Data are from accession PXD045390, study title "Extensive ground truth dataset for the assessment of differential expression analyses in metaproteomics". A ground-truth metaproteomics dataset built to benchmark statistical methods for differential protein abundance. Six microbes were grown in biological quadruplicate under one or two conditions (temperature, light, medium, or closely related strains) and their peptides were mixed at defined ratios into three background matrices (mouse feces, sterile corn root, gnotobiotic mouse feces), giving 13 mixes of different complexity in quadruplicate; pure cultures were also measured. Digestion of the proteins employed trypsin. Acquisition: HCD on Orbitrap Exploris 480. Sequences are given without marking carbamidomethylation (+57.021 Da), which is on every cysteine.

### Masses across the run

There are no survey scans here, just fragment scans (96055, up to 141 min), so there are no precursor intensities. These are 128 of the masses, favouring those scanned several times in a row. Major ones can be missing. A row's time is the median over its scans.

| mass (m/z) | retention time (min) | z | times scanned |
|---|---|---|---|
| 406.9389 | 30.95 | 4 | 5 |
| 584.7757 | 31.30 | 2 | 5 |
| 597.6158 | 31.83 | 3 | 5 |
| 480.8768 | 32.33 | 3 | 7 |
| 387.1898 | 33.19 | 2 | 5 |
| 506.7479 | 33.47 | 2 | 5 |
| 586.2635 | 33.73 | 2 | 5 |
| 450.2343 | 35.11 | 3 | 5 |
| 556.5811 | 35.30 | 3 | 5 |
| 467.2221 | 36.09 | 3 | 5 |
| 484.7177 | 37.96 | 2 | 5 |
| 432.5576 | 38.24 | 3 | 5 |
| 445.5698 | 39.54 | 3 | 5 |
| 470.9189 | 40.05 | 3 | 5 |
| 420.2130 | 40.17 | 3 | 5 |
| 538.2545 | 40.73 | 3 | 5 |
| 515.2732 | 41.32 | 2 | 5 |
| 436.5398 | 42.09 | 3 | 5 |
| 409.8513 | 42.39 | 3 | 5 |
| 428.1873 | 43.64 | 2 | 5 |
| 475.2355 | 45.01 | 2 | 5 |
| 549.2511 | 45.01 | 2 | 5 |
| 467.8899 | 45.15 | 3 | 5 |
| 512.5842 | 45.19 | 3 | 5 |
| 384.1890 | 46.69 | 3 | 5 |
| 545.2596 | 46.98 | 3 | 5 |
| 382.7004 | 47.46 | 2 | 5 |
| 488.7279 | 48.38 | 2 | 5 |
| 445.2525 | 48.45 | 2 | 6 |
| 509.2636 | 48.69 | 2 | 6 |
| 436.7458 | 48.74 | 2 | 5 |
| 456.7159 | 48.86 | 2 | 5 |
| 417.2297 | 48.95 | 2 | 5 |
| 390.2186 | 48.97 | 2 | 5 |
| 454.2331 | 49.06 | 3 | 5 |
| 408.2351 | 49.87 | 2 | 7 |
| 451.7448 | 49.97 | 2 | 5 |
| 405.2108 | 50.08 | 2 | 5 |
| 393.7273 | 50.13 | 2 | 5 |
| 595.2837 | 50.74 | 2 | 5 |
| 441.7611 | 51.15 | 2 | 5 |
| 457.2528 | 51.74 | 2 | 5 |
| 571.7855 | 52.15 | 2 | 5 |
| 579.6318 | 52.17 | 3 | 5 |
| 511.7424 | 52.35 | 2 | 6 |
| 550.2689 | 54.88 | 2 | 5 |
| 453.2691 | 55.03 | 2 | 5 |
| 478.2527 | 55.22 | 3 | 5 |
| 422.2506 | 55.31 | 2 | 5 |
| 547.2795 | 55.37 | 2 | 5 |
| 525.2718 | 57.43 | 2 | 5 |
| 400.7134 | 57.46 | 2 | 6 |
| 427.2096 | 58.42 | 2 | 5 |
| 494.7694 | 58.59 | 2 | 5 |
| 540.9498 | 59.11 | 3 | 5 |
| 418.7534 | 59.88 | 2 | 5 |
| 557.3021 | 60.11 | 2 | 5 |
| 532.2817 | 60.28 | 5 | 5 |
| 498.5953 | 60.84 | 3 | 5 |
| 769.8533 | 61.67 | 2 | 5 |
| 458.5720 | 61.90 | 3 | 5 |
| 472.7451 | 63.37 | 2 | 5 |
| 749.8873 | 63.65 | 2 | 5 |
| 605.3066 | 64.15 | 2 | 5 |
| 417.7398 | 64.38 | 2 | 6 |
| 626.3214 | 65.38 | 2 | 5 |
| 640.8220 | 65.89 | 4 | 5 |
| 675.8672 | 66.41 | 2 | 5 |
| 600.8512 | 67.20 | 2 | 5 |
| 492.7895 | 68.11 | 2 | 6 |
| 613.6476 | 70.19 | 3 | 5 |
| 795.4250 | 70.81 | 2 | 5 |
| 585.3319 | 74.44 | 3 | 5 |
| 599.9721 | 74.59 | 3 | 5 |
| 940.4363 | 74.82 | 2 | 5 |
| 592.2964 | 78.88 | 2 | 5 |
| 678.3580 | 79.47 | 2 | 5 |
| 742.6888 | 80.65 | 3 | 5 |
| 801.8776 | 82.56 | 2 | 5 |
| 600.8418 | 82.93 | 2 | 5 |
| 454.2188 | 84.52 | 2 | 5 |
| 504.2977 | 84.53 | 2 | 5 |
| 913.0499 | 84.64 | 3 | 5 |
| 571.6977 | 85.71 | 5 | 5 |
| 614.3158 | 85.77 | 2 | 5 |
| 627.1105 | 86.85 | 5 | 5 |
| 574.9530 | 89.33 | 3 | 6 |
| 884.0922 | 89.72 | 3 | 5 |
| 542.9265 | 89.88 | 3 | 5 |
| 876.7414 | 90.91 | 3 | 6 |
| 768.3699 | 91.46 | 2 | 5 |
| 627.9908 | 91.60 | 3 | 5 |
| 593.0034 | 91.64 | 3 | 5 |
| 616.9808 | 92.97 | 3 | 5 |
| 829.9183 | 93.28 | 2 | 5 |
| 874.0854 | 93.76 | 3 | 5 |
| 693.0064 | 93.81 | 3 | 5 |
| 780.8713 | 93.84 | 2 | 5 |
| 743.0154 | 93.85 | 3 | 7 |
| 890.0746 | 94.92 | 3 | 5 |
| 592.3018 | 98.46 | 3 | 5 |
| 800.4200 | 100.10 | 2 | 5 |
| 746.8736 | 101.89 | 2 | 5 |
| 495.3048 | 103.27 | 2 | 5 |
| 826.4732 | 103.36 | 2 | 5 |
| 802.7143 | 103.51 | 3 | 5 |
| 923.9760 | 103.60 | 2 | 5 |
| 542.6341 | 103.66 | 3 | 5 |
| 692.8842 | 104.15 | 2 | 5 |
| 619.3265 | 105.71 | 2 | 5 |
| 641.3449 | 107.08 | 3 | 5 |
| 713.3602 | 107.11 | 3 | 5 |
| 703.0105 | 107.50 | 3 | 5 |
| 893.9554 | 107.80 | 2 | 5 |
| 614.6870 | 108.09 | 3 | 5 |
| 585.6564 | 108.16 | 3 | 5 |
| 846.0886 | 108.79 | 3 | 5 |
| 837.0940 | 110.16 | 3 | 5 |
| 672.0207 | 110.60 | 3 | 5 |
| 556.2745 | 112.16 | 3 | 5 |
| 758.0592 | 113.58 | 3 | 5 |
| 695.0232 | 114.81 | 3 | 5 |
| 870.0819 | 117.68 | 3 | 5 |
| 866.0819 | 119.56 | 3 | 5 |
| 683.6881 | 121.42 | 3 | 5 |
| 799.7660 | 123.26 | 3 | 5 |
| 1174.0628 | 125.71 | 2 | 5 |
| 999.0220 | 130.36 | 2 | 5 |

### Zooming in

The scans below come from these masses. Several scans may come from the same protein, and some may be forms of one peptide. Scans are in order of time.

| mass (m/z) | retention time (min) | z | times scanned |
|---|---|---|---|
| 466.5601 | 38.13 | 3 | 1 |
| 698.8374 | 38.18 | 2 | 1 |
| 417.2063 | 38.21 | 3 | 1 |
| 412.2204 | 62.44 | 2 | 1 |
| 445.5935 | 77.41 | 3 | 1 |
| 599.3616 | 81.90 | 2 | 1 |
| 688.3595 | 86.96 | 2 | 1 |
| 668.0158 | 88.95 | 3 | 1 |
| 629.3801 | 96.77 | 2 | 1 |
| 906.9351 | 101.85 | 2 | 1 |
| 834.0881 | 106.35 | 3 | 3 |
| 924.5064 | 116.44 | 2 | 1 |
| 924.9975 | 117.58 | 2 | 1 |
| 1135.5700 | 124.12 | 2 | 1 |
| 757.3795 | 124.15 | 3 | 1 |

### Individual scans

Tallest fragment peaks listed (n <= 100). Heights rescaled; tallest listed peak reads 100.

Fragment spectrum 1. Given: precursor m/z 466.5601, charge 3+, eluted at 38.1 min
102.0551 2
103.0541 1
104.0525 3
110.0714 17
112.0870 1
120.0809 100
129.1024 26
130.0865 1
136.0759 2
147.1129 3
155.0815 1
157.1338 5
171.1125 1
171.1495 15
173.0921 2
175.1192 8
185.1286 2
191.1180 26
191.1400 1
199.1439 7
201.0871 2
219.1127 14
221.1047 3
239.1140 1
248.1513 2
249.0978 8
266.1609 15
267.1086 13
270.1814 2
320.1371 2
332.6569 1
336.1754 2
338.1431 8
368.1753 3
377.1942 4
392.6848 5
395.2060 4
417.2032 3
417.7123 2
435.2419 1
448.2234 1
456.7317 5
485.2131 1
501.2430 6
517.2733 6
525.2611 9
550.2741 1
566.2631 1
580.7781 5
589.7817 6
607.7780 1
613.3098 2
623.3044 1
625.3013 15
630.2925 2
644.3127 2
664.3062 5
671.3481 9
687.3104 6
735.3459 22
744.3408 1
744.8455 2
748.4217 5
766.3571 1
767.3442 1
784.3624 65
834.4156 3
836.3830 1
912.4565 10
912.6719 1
Potential peptides:
* FAEHKPGEYYR as its M+1 isotope, very high
Annotated peaks:
mz,ion
120.0809,Imm-F
784.3624,y6
191.1180,a2
110.0714,Imm-H
625.3013,y10++
266.1609,internal-HK
219.1127,b2
267.1086,internal-EH
912.4565,y7
525.2611,y8++
338.1431,internal-AEH
249.0978,internal-EH-H2O
175.1192,y1
687.3104,y5
589.7817,y9++
501.2430,y3
392.6848,y6++
580.7781,y9-H2O++
456.7317,y7++
377.1942,internal-EHK-H2O
395.2060,internal-EHK
417.2032,y10+++
102.0551,Imm-E
136.0759,Imm-Y
173.0921,internal-AE-CO
630.2925,y4
201.0871,internal-AE
320.1371,internal-AEH-H2O
613.3098,b5
112.0870,Imm-R-NH3
239.1140,internal-EH-CO
155.0815,internal-PG
766.3571,y6-H2O
485.2131,b4
448.2234,y7-NH3++

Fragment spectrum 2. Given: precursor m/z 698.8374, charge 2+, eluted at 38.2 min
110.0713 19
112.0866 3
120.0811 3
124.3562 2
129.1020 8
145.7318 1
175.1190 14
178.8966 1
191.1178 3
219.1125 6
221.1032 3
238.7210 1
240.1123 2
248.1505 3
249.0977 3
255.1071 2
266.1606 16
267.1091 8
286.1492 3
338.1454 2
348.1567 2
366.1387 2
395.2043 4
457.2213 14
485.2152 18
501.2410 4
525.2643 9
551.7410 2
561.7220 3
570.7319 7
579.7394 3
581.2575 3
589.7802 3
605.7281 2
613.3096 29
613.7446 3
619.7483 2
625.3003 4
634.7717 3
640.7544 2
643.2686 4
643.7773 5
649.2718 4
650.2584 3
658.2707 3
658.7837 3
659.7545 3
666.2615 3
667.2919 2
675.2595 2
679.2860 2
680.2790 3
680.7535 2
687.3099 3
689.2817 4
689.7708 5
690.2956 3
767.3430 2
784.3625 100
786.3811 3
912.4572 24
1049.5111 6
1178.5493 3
Potential peptides:
* FAEHKPGEYYR, very high
Annotated peaks:
mz,ion
784.3625,y6
613.3096,b5
912.4572,y7
110.0713,Imm-H
485.2152,b4
266.1606,internal-HK
457.2213,a4
175.1190,y1
525.2643,y8++
267.1091,internal-EH
1049.5111,y8
219.1125,b2
625.3003,y10++
395.2043,internal-EHK
501.2410,y3
191.1178,a2
249.0977,internal-EH-H2O
687.3099,y5
120.0811,Imm-F
589.7802,y9++
112.0866,Imm-R-NH3
1178.5493,y9
348.1567,b3
338.1454,internal-AEH
767.3430,y6-NH3

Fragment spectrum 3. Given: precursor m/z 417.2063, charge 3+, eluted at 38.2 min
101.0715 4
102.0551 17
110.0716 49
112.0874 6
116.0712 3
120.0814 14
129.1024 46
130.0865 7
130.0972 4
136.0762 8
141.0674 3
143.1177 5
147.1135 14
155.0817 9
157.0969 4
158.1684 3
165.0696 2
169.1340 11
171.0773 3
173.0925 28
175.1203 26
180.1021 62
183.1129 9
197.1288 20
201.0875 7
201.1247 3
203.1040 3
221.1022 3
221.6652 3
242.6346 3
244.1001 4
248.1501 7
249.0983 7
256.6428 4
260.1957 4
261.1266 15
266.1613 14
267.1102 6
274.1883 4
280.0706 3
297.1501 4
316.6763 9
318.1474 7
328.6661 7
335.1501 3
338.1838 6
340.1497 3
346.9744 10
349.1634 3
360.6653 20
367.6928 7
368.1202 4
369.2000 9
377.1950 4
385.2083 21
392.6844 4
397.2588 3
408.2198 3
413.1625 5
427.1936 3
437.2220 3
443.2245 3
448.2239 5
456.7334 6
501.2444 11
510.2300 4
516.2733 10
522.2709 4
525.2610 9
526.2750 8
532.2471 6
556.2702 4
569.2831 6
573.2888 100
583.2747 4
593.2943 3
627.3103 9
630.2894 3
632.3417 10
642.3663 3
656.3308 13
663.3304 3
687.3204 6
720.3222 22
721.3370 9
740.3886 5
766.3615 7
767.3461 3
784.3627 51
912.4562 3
Compared with scan 2, this peptide measures about 147.06 Da lighter. Shared peaks include that scan's y1, y3, y5, y6, y7 and y8++. Shifted by that mass: that scan's b3 to 201.0875 (b2 here).
Potential peptides:
* AEHKPGEYYR, very high
Annotated peaks:
mz,ion
784.3627,y6
110.0716,Imm-H
173.0925,a2
175.1203,y1
102.0551,Imm-E
501.2444,y3
525.2610,y8++
136.0762,Imm-Y
766.3615,y6-H2O
201.0875,b2
112.0874,Imm-R-NH3
456.7334,y7++
687.3204,y5
338.1838,y2
448.2239,b4-H2O
392.6844,y6++
630.2894,y4
912.4562,y7
767.3461,y6-NH3
335.1501,y5-H2O++

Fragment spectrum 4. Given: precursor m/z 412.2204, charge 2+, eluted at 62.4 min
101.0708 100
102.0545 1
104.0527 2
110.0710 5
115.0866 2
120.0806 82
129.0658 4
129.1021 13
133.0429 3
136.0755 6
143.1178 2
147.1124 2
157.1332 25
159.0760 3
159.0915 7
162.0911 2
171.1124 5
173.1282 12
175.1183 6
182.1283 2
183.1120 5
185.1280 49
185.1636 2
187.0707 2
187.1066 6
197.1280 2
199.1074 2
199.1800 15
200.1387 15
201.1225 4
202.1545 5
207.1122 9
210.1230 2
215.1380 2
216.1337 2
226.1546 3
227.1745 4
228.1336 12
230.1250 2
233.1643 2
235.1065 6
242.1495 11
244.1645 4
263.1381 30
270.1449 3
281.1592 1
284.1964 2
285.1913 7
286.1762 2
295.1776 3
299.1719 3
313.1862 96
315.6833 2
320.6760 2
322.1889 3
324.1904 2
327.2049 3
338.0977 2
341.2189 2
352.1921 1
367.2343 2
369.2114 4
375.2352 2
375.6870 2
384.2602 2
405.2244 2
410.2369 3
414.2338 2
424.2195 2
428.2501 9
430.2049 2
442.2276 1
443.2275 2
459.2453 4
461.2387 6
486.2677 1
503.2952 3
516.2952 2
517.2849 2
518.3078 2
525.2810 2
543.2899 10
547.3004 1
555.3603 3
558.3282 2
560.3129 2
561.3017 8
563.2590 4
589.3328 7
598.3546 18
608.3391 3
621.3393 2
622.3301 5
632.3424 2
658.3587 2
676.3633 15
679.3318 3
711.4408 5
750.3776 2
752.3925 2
Potential peptides:
* FSKPTPF, moderate
Annotated peaks:
mz,ion
313.1862,internal-SKP
120.0806,Imm-F
263.1381,y2
676.3633,y6
543.2899,b5-H2O
207.1122,a2
561.3017,b5
589.3328,y5
235.1065,b2
461.2387,y4
295.1776,internal-SKP-H2O
443.2275,b4-NH3
320.6760,b6-H2O++
414.2338,internal-SKPT
658.3587,b6

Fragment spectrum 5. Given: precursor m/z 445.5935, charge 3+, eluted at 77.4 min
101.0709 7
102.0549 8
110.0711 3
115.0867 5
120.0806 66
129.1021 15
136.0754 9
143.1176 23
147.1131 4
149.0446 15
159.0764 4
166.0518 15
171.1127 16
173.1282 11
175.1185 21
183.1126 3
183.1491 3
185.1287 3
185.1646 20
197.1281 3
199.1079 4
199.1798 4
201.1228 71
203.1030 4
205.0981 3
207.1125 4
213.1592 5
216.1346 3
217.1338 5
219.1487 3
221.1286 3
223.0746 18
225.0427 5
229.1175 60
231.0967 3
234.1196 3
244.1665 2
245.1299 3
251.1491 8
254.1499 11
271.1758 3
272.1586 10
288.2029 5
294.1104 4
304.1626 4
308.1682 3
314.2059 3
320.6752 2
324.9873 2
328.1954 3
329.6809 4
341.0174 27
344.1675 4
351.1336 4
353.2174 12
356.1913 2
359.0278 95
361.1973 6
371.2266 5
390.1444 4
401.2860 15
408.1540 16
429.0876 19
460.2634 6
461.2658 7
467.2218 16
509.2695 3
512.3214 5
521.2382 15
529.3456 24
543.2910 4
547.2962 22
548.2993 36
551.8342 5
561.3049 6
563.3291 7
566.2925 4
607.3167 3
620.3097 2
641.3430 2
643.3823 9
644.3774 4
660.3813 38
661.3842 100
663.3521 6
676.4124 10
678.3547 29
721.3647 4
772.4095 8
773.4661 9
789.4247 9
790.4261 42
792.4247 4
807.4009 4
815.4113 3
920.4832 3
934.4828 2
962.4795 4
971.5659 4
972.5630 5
Potential peptides:
* FSKPTPFQLIR as its M+1 isotope, very high
Annotated peaks:
mz,ion
120.0806,Imm-F
529.3456,y4
175.1185,y1
401.2860,y3
676.4124,y5
773.4661,y6
101.0709,Imm-Q
561.3049,b5
288.2029,y2
512.3214,y4-NH3
972.5630,y8 M+1
971.5659,y8
207.1125,a2
543.2910,b5-H2O
329.6809,b6++
271.1758,y2-NH3
320.6752,b6-H2O++

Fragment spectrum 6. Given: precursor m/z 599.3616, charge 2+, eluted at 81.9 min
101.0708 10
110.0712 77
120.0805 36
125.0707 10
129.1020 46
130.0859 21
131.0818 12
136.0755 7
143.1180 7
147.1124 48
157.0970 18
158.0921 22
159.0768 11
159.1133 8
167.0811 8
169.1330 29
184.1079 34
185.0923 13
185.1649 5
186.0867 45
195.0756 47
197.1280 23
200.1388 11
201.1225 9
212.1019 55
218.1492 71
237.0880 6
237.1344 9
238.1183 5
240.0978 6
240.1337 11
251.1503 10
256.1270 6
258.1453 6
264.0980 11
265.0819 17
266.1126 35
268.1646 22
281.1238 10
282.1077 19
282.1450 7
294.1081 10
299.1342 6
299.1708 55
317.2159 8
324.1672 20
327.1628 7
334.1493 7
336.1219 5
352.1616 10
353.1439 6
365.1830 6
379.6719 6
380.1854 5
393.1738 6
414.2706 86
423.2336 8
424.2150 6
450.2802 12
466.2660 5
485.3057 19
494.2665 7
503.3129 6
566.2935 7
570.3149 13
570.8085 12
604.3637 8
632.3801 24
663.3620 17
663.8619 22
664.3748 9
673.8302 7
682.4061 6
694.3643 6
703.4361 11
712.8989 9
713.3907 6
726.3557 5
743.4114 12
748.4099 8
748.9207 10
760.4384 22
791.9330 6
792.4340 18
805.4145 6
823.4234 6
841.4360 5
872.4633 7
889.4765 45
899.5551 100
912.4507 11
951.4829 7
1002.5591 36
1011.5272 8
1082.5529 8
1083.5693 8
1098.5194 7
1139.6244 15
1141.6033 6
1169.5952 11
Potential peptides:
* NALPVVTSVVAK, very high
Annotated peaks:
mz,ion
899.5551,y9
218.1492,y2
299.1708,b3
147.1124,y1
129.1020,y1-H2O
186.0867,b2
158.0921,a2
130.0859,y1-NH3
485.3057,y5-H2O
450.2802,y9++
703.4361,y7
200.1388,y2-H2O
201.1225,y2-NH3
317.2159,y3
604.3637,y6
282.1450,b3-NH3
503.3129,y5
Further peaks fit a co-eluting peptide: NPSAVSVHLEQFAPVAK (3+), giving b2 212.1019, b3 299.1342, y4 414.2706, y8 889.4765, y9 1002.5591, y10 1139.6244

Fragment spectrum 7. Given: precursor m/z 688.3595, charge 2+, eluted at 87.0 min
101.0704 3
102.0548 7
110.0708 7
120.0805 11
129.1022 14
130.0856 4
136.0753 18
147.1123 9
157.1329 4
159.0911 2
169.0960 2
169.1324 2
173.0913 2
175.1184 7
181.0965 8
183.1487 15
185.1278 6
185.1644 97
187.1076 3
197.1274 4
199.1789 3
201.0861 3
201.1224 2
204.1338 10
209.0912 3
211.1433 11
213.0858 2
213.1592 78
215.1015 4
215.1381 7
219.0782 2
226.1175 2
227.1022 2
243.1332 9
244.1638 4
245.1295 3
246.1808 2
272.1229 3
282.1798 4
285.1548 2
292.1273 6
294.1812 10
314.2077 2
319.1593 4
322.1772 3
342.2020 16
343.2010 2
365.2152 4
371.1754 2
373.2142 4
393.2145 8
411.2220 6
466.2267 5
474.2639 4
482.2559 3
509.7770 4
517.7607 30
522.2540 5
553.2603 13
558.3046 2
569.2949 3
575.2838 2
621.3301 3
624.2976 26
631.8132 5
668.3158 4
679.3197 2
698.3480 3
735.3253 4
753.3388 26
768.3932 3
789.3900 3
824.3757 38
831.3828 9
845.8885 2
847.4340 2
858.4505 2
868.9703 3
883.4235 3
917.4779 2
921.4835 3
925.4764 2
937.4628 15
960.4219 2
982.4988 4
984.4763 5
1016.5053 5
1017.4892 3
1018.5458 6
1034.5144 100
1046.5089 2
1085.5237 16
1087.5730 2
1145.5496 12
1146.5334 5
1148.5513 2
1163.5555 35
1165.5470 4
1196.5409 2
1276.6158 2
Potential peptides:
* VIEPLAEASFDGK, very high
Annotated peaks:
mz,ion
1034.5144,y10
185.1644,a2
213.1592,b2
824.3757,y8
1163.5555,y11
517.7607,y10++
753.3388,y7
624.2976,y6
342.2020,b3
937.4628,y9
183.1487,internal-PL-CO
129.1022,y1-H2O
553.2603,y5
1145.5496,y11-H2O
211.1433,internal-PL
120.0805,Imm-F
204.1338,y2
147.1123,y1
243.1332,internal-IE
215.1381,internal-IE-CO
102.0548,Imm-E
185.1278,internal-LA
411.2220,internal-EPLA
1146.5334,y11-NH3
1016.5053,y10-H2O
466.2267,y4
282.1798,internal-PLA
130.0856,y1-NH3
157.1329,internal-LA-CO
735.3253,y7-H2O
319.1593,y3
1017.4892,y10-NH3
209.0912,internal-EP-H2O
482.2559,internal-PLAEA
187.1076,y2-NH3
272.1229,internal-AEA
569.2949,internal-PLAEAS
201.0861,internal-AE
173.0913,internal-AE-CO
314.2077,a3
227.1022,internal-EP

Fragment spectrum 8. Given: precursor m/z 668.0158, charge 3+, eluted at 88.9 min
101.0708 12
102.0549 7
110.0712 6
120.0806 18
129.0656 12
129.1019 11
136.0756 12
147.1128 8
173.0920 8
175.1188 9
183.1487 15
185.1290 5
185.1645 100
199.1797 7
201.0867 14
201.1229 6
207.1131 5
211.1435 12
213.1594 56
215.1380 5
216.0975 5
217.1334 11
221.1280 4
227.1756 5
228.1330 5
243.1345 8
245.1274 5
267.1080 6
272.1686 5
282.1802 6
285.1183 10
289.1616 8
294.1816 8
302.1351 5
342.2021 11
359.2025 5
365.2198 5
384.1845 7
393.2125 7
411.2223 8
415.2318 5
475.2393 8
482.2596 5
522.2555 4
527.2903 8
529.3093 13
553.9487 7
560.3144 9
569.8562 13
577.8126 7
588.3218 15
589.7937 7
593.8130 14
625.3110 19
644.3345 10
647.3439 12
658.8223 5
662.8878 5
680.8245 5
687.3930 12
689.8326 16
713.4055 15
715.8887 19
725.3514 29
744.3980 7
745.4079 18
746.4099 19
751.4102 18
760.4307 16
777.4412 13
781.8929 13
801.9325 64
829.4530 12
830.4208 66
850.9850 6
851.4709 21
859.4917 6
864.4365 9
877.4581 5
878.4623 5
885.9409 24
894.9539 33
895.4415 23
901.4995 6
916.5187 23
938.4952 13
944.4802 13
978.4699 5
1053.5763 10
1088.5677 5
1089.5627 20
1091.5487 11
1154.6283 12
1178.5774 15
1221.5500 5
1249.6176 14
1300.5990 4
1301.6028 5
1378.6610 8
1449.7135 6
Potential peptides:
* VIEPLAEASFDGKDGLSPR as its M+1 isotope, very high
Annotated peaks:
mz,ion
185.1645,a2
830.4208,y16++
213.1594,b2
725.3514,y14++
885.9409,y17-H2O++
625.3110,y12++
120.0806,Imm-F
689.8326,y13++
1178.5774,y11
183.1487,internal-PL-CO
201.0867,internal-AE
1249.6176,y12
529.3093,y5
781.8929,y15++
944.4802,y9
829.4530,y8
211.1435,internal-PL
342.2021,b3
1091.5487,y10
644.3345,y6
175.1188,y1
1378.6610,y13
411.2223,internal-EPLA
173.0920,internal-AE-CO
243.1345,internal-IE
589.7937,y11++
553.9487,y16+++
102.0549,Imm-E
282.1802,internal-PLA
201.1229,internal-LS
185.1290,internal-LA
415.2318,y8++
359.2025,y3
272.1686,y2
482.2596,internal-PLAEA
228.1330,y4-NH3++
215.1380,internal-IE-CO
680.8245,y13-H2O++

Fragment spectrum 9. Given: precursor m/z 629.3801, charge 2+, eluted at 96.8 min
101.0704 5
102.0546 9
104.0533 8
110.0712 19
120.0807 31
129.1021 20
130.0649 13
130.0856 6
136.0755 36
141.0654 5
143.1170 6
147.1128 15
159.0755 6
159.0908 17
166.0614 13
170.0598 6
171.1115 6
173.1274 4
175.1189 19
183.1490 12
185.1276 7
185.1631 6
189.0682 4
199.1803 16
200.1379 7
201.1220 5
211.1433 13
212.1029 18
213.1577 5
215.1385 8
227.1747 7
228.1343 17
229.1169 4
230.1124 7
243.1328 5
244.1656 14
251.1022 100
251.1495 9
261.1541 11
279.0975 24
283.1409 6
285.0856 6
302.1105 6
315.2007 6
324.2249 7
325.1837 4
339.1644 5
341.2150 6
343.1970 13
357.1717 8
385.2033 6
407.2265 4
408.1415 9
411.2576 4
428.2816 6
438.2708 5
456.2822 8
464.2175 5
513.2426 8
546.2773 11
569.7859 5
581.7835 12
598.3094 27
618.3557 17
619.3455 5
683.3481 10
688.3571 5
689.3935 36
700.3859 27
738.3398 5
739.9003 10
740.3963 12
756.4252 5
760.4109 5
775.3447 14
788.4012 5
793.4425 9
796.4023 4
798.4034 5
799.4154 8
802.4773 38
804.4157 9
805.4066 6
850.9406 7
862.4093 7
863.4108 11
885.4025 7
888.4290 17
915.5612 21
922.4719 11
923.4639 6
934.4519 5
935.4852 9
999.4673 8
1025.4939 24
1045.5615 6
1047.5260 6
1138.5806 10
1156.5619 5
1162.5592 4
Potential peptides:
* GTALLLASTALAR, very high
Annotated peaks:
mz,ion
802.4773,y8
689.3935,y7
915.5612,y9
175.1189,y1
212.1029,b3-H2O
618.3557,y6
343.1970,b4
456.2822,b5
230.1124,b3
159.0755,b2
315.2007,a4
141.0654,b2-H2O
438.2708,b5-H2O
325.1837,b4-H2O

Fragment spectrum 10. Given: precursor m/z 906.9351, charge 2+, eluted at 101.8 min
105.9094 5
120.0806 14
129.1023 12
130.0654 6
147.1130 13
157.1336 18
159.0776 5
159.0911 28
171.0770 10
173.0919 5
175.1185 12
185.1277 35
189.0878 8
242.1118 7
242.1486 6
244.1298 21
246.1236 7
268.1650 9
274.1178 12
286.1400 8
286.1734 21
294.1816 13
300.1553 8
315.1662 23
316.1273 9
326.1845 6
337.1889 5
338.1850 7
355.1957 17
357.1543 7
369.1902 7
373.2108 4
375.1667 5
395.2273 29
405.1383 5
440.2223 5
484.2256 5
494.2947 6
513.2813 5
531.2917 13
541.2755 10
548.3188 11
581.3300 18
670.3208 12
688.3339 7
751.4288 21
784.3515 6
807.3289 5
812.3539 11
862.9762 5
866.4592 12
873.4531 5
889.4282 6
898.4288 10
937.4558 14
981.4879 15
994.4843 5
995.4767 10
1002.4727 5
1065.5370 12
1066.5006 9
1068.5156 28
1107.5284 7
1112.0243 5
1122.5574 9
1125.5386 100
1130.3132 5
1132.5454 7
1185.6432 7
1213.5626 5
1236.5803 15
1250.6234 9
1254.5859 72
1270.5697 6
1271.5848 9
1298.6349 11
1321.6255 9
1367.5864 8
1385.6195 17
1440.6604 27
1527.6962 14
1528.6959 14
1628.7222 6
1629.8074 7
Potential peptides:
* LATSWEGSDDGLSVTFK, very high
Annotated peaks:
mz,ion
1125.5386,y11
1254.5859,y12
185.1277,b2
395.2273,y3
159.0911,Imm-W
1068.5156,y10
1440.6604,y13
751.4288,y7
286.1734,b3
581.3300,y5
157.1336,a2
355.1957,b4-H2O
1236.5803,y12-H2O
981.4879,y9
1528.6959,y14 M+1
120.0806,Imm-F
1527.6962,y14
147.1130,y1
294.1816,y2
274.1178,internal-SW
670.3208,b6-H2O
129.1023,y1-H2O
866.4592,y8
171.0770,internal-TS-H2O
898.4288,precursor-NH3++
541.2755,b5-H2O
316.1273,internal-WE
268.1650,b3-H2O
189.0878,internal-TS
286.1400,internal-DGL
1107.5284,y11-H2O
246.1236,internal-SW-CO
357.1543,internal-TSW-H2O
688.3339,b6
1628.7222,y15
494.2947,y4
375.1667,internal-TSW
173.0919,internal-AT
373.2108,b4

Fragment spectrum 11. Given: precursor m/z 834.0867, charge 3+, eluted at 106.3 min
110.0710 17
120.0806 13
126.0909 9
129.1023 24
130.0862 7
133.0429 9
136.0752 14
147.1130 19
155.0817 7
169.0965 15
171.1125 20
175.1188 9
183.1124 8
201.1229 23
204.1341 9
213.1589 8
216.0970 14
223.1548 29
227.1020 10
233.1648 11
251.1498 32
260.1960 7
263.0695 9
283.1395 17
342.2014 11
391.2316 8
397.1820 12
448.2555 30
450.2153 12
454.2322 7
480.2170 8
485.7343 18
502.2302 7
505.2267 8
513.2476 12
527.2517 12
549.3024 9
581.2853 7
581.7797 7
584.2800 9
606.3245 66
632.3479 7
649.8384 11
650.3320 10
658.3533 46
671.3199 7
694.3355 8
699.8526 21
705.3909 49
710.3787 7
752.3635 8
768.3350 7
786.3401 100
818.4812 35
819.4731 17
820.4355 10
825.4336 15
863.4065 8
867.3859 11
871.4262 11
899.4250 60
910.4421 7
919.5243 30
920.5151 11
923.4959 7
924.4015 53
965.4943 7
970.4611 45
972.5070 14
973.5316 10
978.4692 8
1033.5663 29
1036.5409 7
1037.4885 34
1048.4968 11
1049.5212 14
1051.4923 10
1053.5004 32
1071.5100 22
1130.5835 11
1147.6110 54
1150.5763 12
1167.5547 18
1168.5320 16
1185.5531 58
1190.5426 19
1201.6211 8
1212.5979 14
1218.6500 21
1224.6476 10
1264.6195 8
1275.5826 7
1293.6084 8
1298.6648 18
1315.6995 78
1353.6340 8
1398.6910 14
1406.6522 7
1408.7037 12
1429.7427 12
Potential peptides:
* HIFDGTDIATNPANNTLVGTGPFK, very high
Annotated peaks:
mz,ion
786.3401,b7
1315.6995,y13
606.3245,y6
899.4250,b8
1185.5531,b11
1147.6110,y11
705.3909,y7
658.3533,y13++
970.4611,b9
818.4812,y8
251.1498,b2
1053.5004,b10-H2O
919.5243,y9
448.2555,y4
223.1548,a2
1033.5663,y10
129.1023,y1-H2O
1071.5100,b10
1218.6500,y12
147.1130,y1
1298.6648,y13-NH3
485.7343,b9++
283.1395,internal-NPA
110.0710,Imm-H
1168.5320,b11-NH3
169.0965,internal-PA
216.0970,internal-TN
120.0806,Imm-F
527.2517,b10-H2O++
513.2476,b4
450.2153,b8++
1429.7427,y14
397.1820,internal-NPAN
871.4262,a8
1130.5835,y11-NH3
649.8384,y13-NH3++
549.3024,y5
584.2800,b11-H2O++
213.1589,internal-LV
391.2316,y3
1353.6340,b13
1201.6211,y12-NH3
768.3350,b7-H2O
155.0817,internal-GP
671.3199,b6
130.0862,y1-NH3

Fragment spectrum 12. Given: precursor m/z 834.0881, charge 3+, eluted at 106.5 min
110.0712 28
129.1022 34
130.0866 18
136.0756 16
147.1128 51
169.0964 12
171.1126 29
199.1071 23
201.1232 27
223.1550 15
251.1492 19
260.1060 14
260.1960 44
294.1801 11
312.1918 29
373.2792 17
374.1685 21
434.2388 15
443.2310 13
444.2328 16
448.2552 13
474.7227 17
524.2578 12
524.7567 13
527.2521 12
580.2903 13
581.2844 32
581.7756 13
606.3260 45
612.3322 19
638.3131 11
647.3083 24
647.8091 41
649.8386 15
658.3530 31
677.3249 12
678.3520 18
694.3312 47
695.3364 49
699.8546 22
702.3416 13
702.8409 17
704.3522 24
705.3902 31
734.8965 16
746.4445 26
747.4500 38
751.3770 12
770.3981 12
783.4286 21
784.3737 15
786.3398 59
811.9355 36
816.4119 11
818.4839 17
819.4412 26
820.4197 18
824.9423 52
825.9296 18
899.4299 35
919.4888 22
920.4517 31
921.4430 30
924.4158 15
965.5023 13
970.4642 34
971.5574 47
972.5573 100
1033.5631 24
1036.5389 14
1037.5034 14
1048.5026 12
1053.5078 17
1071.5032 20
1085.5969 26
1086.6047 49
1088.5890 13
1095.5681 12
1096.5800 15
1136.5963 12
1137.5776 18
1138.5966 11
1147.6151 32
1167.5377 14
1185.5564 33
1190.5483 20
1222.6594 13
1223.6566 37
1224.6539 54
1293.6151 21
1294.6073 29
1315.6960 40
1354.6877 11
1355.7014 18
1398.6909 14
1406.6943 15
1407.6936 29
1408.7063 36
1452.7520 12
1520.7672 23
Same precursor as scan 11 and at about the same time. Shared peaks include scan 11's y4, y6, y7, y8, y10, y11, y13 and y13++.
Potential peptides:
* HIFDGTDIATNPANNTLVGTGPFK, very high
Annotated peaks:
mz,ion
786.3398,b7
147.1128,y1
606.3260,y6
1315.6960,y13
899.4299,b8
970.4642,b9
129.1022,y1-H2O
1185.5564,b11
1147.6151,y11
658.3530,y13++
705.3902,y7
110.0712,Imm-H
1033.5631,y10
1071.5032,b10
251.1492,b2
130.0866,y1-NH3
1053.5078,b10-H2O
818.4839,y8
223.1550,a2
649.8386,y13-NH3++
1167.5377,b11-H2O
448.2552,y4
677.3249,b13++
527.2521,b10-H2O++
294.1801,y2

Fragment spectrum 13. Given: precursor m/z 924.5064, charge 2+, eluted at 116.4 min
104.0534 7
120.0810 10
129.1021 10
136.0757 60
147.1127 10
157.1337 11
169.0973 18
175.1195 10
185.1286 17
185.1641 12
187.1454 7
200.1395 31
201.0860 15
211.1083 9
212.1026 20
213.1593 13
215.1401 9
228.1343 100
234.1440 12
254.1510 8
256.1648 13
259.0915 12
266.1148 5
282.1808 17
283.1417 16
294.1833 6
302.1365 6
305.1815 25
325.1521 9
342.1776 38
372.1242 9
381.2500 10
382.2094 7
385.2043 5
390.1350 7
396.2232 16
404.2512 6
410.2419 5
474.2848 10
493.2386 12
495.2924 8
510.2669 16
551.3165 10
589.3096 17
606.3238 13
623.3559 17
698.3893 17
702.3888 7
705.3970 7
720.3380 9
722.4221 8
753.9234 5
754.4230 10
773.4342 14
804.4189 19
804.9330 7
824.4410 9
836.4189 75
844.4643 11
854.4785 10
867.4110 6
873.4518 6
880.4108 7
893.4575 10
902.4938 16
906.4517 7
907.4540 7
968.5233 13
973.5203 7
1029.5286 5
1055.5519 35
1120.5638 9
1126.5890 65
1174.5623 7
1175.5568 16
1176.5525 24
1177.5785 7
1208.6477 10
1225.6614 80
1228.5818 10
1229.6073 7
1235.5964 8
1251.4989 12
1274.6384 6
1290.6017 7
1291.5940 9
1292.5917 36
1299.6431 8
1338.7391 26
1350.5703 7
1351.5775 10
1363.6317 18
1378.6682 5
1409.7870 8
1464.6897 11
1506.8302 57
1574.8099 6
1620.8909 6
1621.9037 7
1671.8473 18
Potential peptides:
* NLNPAIVASNGVFFVASK, very high
Annotated peaks:
mz,ion
228.1343,b2
1225.6614,y12
1126.5890,y11
1506.8302,y15
342.1776,b3
1055.5519,y10
200.1395,a2
1338.7391,y13
305.1815,y3
212.1026,internal-NP
169.0973,internal-PA
623.3559,b6
698.3893,y6
282.1808,internal-PAI
510.2669,b5
283.1417,internal-NPA
396.2232,internal-LNPA
968.5233,y9
606.3238,b6-NH3
213.1593,internal-IV
234.1440,y2
185.1641,internal-IV-CO
493.2386,b5-NH3
551.3165,y5
129.1021,y1-H2O
120.0810,Imm-F
854.4785,y8
147.1127,y1
381.2500,internal-PAIV
1208.6477,y12-NH3
211.1083,b2-NH3
325.1521,b3-NH3
1409.7870,y14
722.4221,b7
705.3970,y14++
1621.9037,y16 M+1
404.2512,y4
1620.8909,y16
753.9234,y15++
Further peaks fit a co-eluting peptide: ALAETAGDM(+15.99)EAAIDWLR (2+), giving y1 175.1195, b2 185.1286, b3 256.1648, y3 474.2848, y4 589.3096, y6 773.4342, y7 844.4643, y11 1292.5917, y12 1363.6317, y13 1464.6897

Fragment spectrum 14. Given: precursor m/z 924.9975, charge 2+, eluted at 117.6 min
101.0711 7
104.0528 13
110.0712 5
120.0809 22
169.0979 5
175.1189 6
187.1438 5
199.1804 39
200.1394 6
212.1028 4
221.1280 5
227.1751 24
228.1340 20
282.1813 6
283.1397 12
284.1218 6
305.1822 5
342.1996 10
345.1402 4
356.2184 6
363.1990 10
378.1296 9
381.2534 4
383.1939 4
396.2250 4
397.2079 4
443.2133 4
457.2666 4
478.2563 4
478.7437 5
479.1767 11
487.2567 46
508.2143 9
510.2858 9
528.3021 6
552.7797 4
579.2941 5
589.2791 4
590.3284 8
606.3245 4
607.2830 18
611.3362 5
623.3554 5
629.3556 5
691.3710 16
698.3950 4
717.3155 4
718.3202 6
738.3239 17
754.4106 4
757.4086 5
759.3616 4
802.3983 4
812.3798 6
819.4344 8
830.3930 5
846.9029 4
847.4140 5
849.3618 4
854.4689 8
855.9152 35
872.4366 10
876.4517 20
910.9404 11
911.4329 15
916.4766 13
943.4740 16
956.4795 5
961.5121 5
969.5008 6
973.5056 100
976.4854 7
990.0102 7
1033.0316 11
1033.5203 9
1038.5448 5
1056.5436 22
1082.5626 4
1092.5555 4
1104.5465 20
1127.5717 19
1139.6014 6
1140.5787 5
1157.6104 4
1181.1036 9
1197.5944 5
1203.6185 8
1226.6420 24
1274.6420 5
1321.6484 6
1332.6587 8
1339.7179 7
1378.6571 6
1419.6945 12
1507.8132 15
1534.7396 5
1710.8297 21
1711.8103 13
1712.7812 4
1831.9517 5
Relative to scan 13, this peptide measures about 0.98 Da heavier. Shared peaks include scan 13's b2, b6, y3, y6 and y8. Shifted by that mass: that scan's y9 to 969.5008, y10 to 1056.5436, y11 to 1127.5717, y12 to 1226.6420, y13 to 1339.7179.
Potential peptides:
* NLNPAIVASN(+0.98)GVFFVASK, very high
Annotated peaks:
mz,ion
1226.6420,y12
1056.5436,y10
120.0809,Imm-F
228.1340,b2
1127.5717,y11
1507.8132,y15
916.4766,precursor-NH3++
854.4689,y8
1339.7179,y13
969.5008,y9
200.1394,a2
305.1822,y3
623.3554,b6
606.3245,b6-NH3
698.3950,y6
754.4106,y15++

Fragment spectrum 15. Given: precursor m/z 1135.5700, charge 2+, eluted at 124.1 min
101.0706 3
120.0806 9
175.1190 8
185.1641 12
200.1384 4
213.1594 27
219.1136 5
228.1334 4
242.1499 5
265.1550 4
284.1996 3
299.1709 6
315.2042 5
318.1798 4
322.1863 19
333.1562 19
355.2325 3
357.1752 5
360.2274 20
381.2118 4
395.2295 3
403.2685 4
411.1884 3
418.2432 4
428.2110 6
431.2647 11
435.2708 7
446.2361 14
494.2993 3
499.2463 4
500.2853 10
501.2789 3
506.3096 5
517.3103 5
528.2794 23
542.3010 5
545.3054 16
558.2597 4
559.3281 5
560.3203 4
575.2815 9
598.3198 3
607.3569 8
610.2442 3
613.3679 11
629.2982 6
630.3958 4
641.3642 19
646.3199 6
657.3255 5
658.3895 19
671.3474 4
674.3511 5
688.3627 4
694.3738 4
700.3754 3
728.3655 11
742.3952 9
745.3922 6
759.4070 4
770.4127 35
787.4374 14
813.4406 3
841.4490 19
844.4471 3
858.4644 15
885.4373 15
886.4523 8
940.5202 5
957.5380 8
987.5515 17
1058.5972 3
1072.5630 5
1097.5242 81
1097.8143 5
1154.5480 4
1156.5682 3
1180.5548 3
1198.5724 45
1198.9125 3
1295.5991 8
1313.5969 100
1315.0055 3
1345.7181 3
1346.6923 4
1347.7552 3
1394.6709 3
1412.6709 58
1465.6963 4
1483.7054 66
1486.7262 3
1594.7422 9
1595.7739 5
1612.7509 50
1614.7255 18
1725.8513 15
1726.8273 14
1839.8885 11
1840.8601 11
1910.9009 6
Potential peptides:
* LVFANLEAVDTPDDYTAIFR, very high
Annotated peaks:
mz,ion
1313.5969,y11
1097.5242,y9
1483.7054,y13
1412.6709,y12
1612.7509,y14
1198.5724,y10
770.4127,y6
213.1594,b2
528.2794,b5-NH3
360.2274,b3
658.3895,b6
322.1863,y2
641.3642,b6-NH3
333.1562,internal-FAN
841.4490,b8-NH3
545.3054,b5
885.4373,y7
858.4644,b8
1725.8513,y15
446.2361,internal-FANL
787.4374,b7
185.1641,a2
1839.8885,y16
431.2647,b4
1594.7422,y14-H2O
120.0806,Imm-F
175.1190,y1
607.3569,y5
1295.5991,y11-H2O
957.5380,b9
435.2708,y3
428.2110,internal-ANLE
299.1709,internal-ANL
1910.9009,y17
357.1752,internal-NLE
506.3096,y4
1072.5630,b10
940.5202,b9-NH3
219.1136,internal-FA
517.3103,a5
418.2432,y3-NH3
1465.6963,y13-H2O
318.1798,internal-VFA
630.3958,a6
228.1334,internal-NL
200.1384,internal-NL-CO
403.2685,a4
1394.6709,y12-H2O
1180.5548,y10-H2O

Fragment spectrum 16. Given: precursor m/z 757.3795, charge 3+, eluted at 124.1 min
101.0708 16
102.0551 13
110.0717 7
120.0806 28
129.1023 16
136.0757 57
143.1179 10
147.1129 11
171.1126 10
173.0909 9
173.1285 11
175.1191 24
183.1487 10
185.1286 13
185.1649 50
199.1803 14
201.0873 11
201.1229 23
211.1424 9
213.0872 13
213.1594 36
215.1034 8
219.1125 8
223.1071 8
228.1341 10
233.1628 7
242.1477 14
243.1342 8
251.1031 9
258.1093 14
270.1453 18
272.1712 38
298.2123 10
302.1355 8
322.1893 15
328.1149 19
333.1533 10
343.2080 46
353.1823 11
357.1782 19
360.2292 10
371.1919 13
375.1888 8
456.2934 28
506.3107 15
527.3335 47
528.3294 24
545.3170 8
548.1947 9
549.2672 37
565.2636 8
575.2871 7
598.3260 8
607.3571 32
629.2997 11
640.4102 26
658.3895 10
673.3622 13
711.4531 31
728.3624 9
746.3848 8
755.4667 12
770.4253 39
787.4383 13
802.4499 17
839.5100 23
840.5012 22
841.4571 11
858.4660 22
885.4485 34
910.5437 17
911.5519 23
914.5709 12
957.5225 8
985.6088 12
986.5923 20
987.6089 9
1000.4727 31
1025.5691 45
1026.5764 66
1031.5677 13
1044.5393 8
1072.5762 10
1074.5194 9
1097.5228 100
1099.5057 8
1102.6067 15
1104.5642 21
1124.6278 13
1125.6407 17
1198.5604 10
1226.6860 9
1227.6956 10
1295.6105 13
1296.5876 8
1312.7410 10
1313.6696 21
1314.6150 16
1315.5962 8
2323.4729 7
The same neutral mass as scan 15, in a different charge state and at about the same time. Recurring here: scan 15's y1, y2, y4, y5, y6, y7, y9 and y10.
Potential peptides:
* LVFANLEAVDTPDDYTAIFR, very high
Annotated peaks:
mz,ion
1097.5228,y9
136.0757,Imm-Y
185.1649,a2
770.4253,y6
549.2672,y9++
213.1594,b2
885.4485,y7
607.3571,y5
1000.4727,y8
120.0806,Imm-F
175.1191,y1
858.4660,b8
357.1782,internal-NLE
328.1149,internal-PDD
506.3107,y4
322.1893,y2
787.4383,b7
102.0551,Imm-E
1295.6105,y11-H2O
841.4571,b8-NH3
360.2292,b3
1072.5762,b10
658.3895,b6
1198.5604,y10
333.1533,internal-FAN
1296.5876,y11-NH3
545.3170,b5
957.5225,b9

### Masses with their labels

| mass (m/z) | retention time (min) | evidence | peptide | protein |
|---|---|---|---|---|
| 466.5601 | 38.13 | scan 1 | FAEHKPGEYYR as its M+1 isotope | Substrate-binding component of ABC transporter (Q1M8I2) |
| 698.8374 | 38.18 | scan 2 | FAEHKPGEYYR | Substrate-binding component of ABC transporter (Q1M8I2) |
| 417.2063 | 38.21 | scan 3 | AEHKPGEYYR | Substrate-binding component of ABC transporter (Q1M8I2) |
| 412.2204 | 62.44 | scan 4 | FSKPTPF (uncertain) | Substrate-binding component of ABC transporter (Q1M8I2), if the peptide is right |
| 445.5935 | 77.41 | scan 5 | FSKPTPFQLIR as its M+1 isotope | Substrate-binding component of ABC transporter (Q1M8I2) |
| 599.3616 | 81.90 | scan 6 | NALPVVTSVVAK | Substrate-binding component of ABC transporter (Q1M8I2) |
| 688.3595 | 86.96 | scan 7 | VIEPLAEASFDGK | Substrate-binding component of ABC transporter (Q1M8I2) |
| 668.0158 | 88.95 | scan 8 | VIEPLAEASFDGKDGLSPR as its M+1 isotope | Substrate-binding component of ABC transporter (Q1M8I2) |
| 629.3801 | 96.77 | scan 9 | GTALLLASTALAR | Substrate-binding component of ABC transporter (Q1M8I2) |
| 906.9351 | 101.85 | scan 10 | LATSWEGSDDGLSVTFK | Substrate-binding component of ABC transporter (Q1M8I2) |
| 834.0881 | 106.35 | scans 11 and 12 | HIFDGTDIATNPANNTLVGTGPFK | Substrate-binding component of ABC transporter (Q1M8I2) |
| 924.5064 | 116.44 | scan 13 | NLNPAIVASNGVFFVASK | Substrate-binding component of ABC transporter (Q1M8I2) |
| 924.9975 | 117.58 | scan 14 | NLNPAIVASN(+0.98)GVFFVASK | Substrate-binding component of ABC transporter (Q1M8I2) |
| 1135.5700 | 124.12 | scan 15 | LVFANLEAVDTPDDYTAIFR | Substrate-binding component of ABC transporter (Q1M8I2) |
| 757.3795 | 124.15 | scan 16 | LVFANLEAVDTPDDYTAIFR | Substrate-binding component of ABC transporter (Q1M8I2) |

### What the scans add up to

- Scans 1, 2, 3, 5, 6, 7, 8, 9, 10, 11, 12, 13, 14, 15 and 16: 11 peptides of Substrate-binding component of ABC transporter (pRL90249, Q1M8I2, Rhizobium johnstonii). These scans cover residues 14-26, 49-102 and 137-214 of its 536 residues. Scan 4 may belong here too.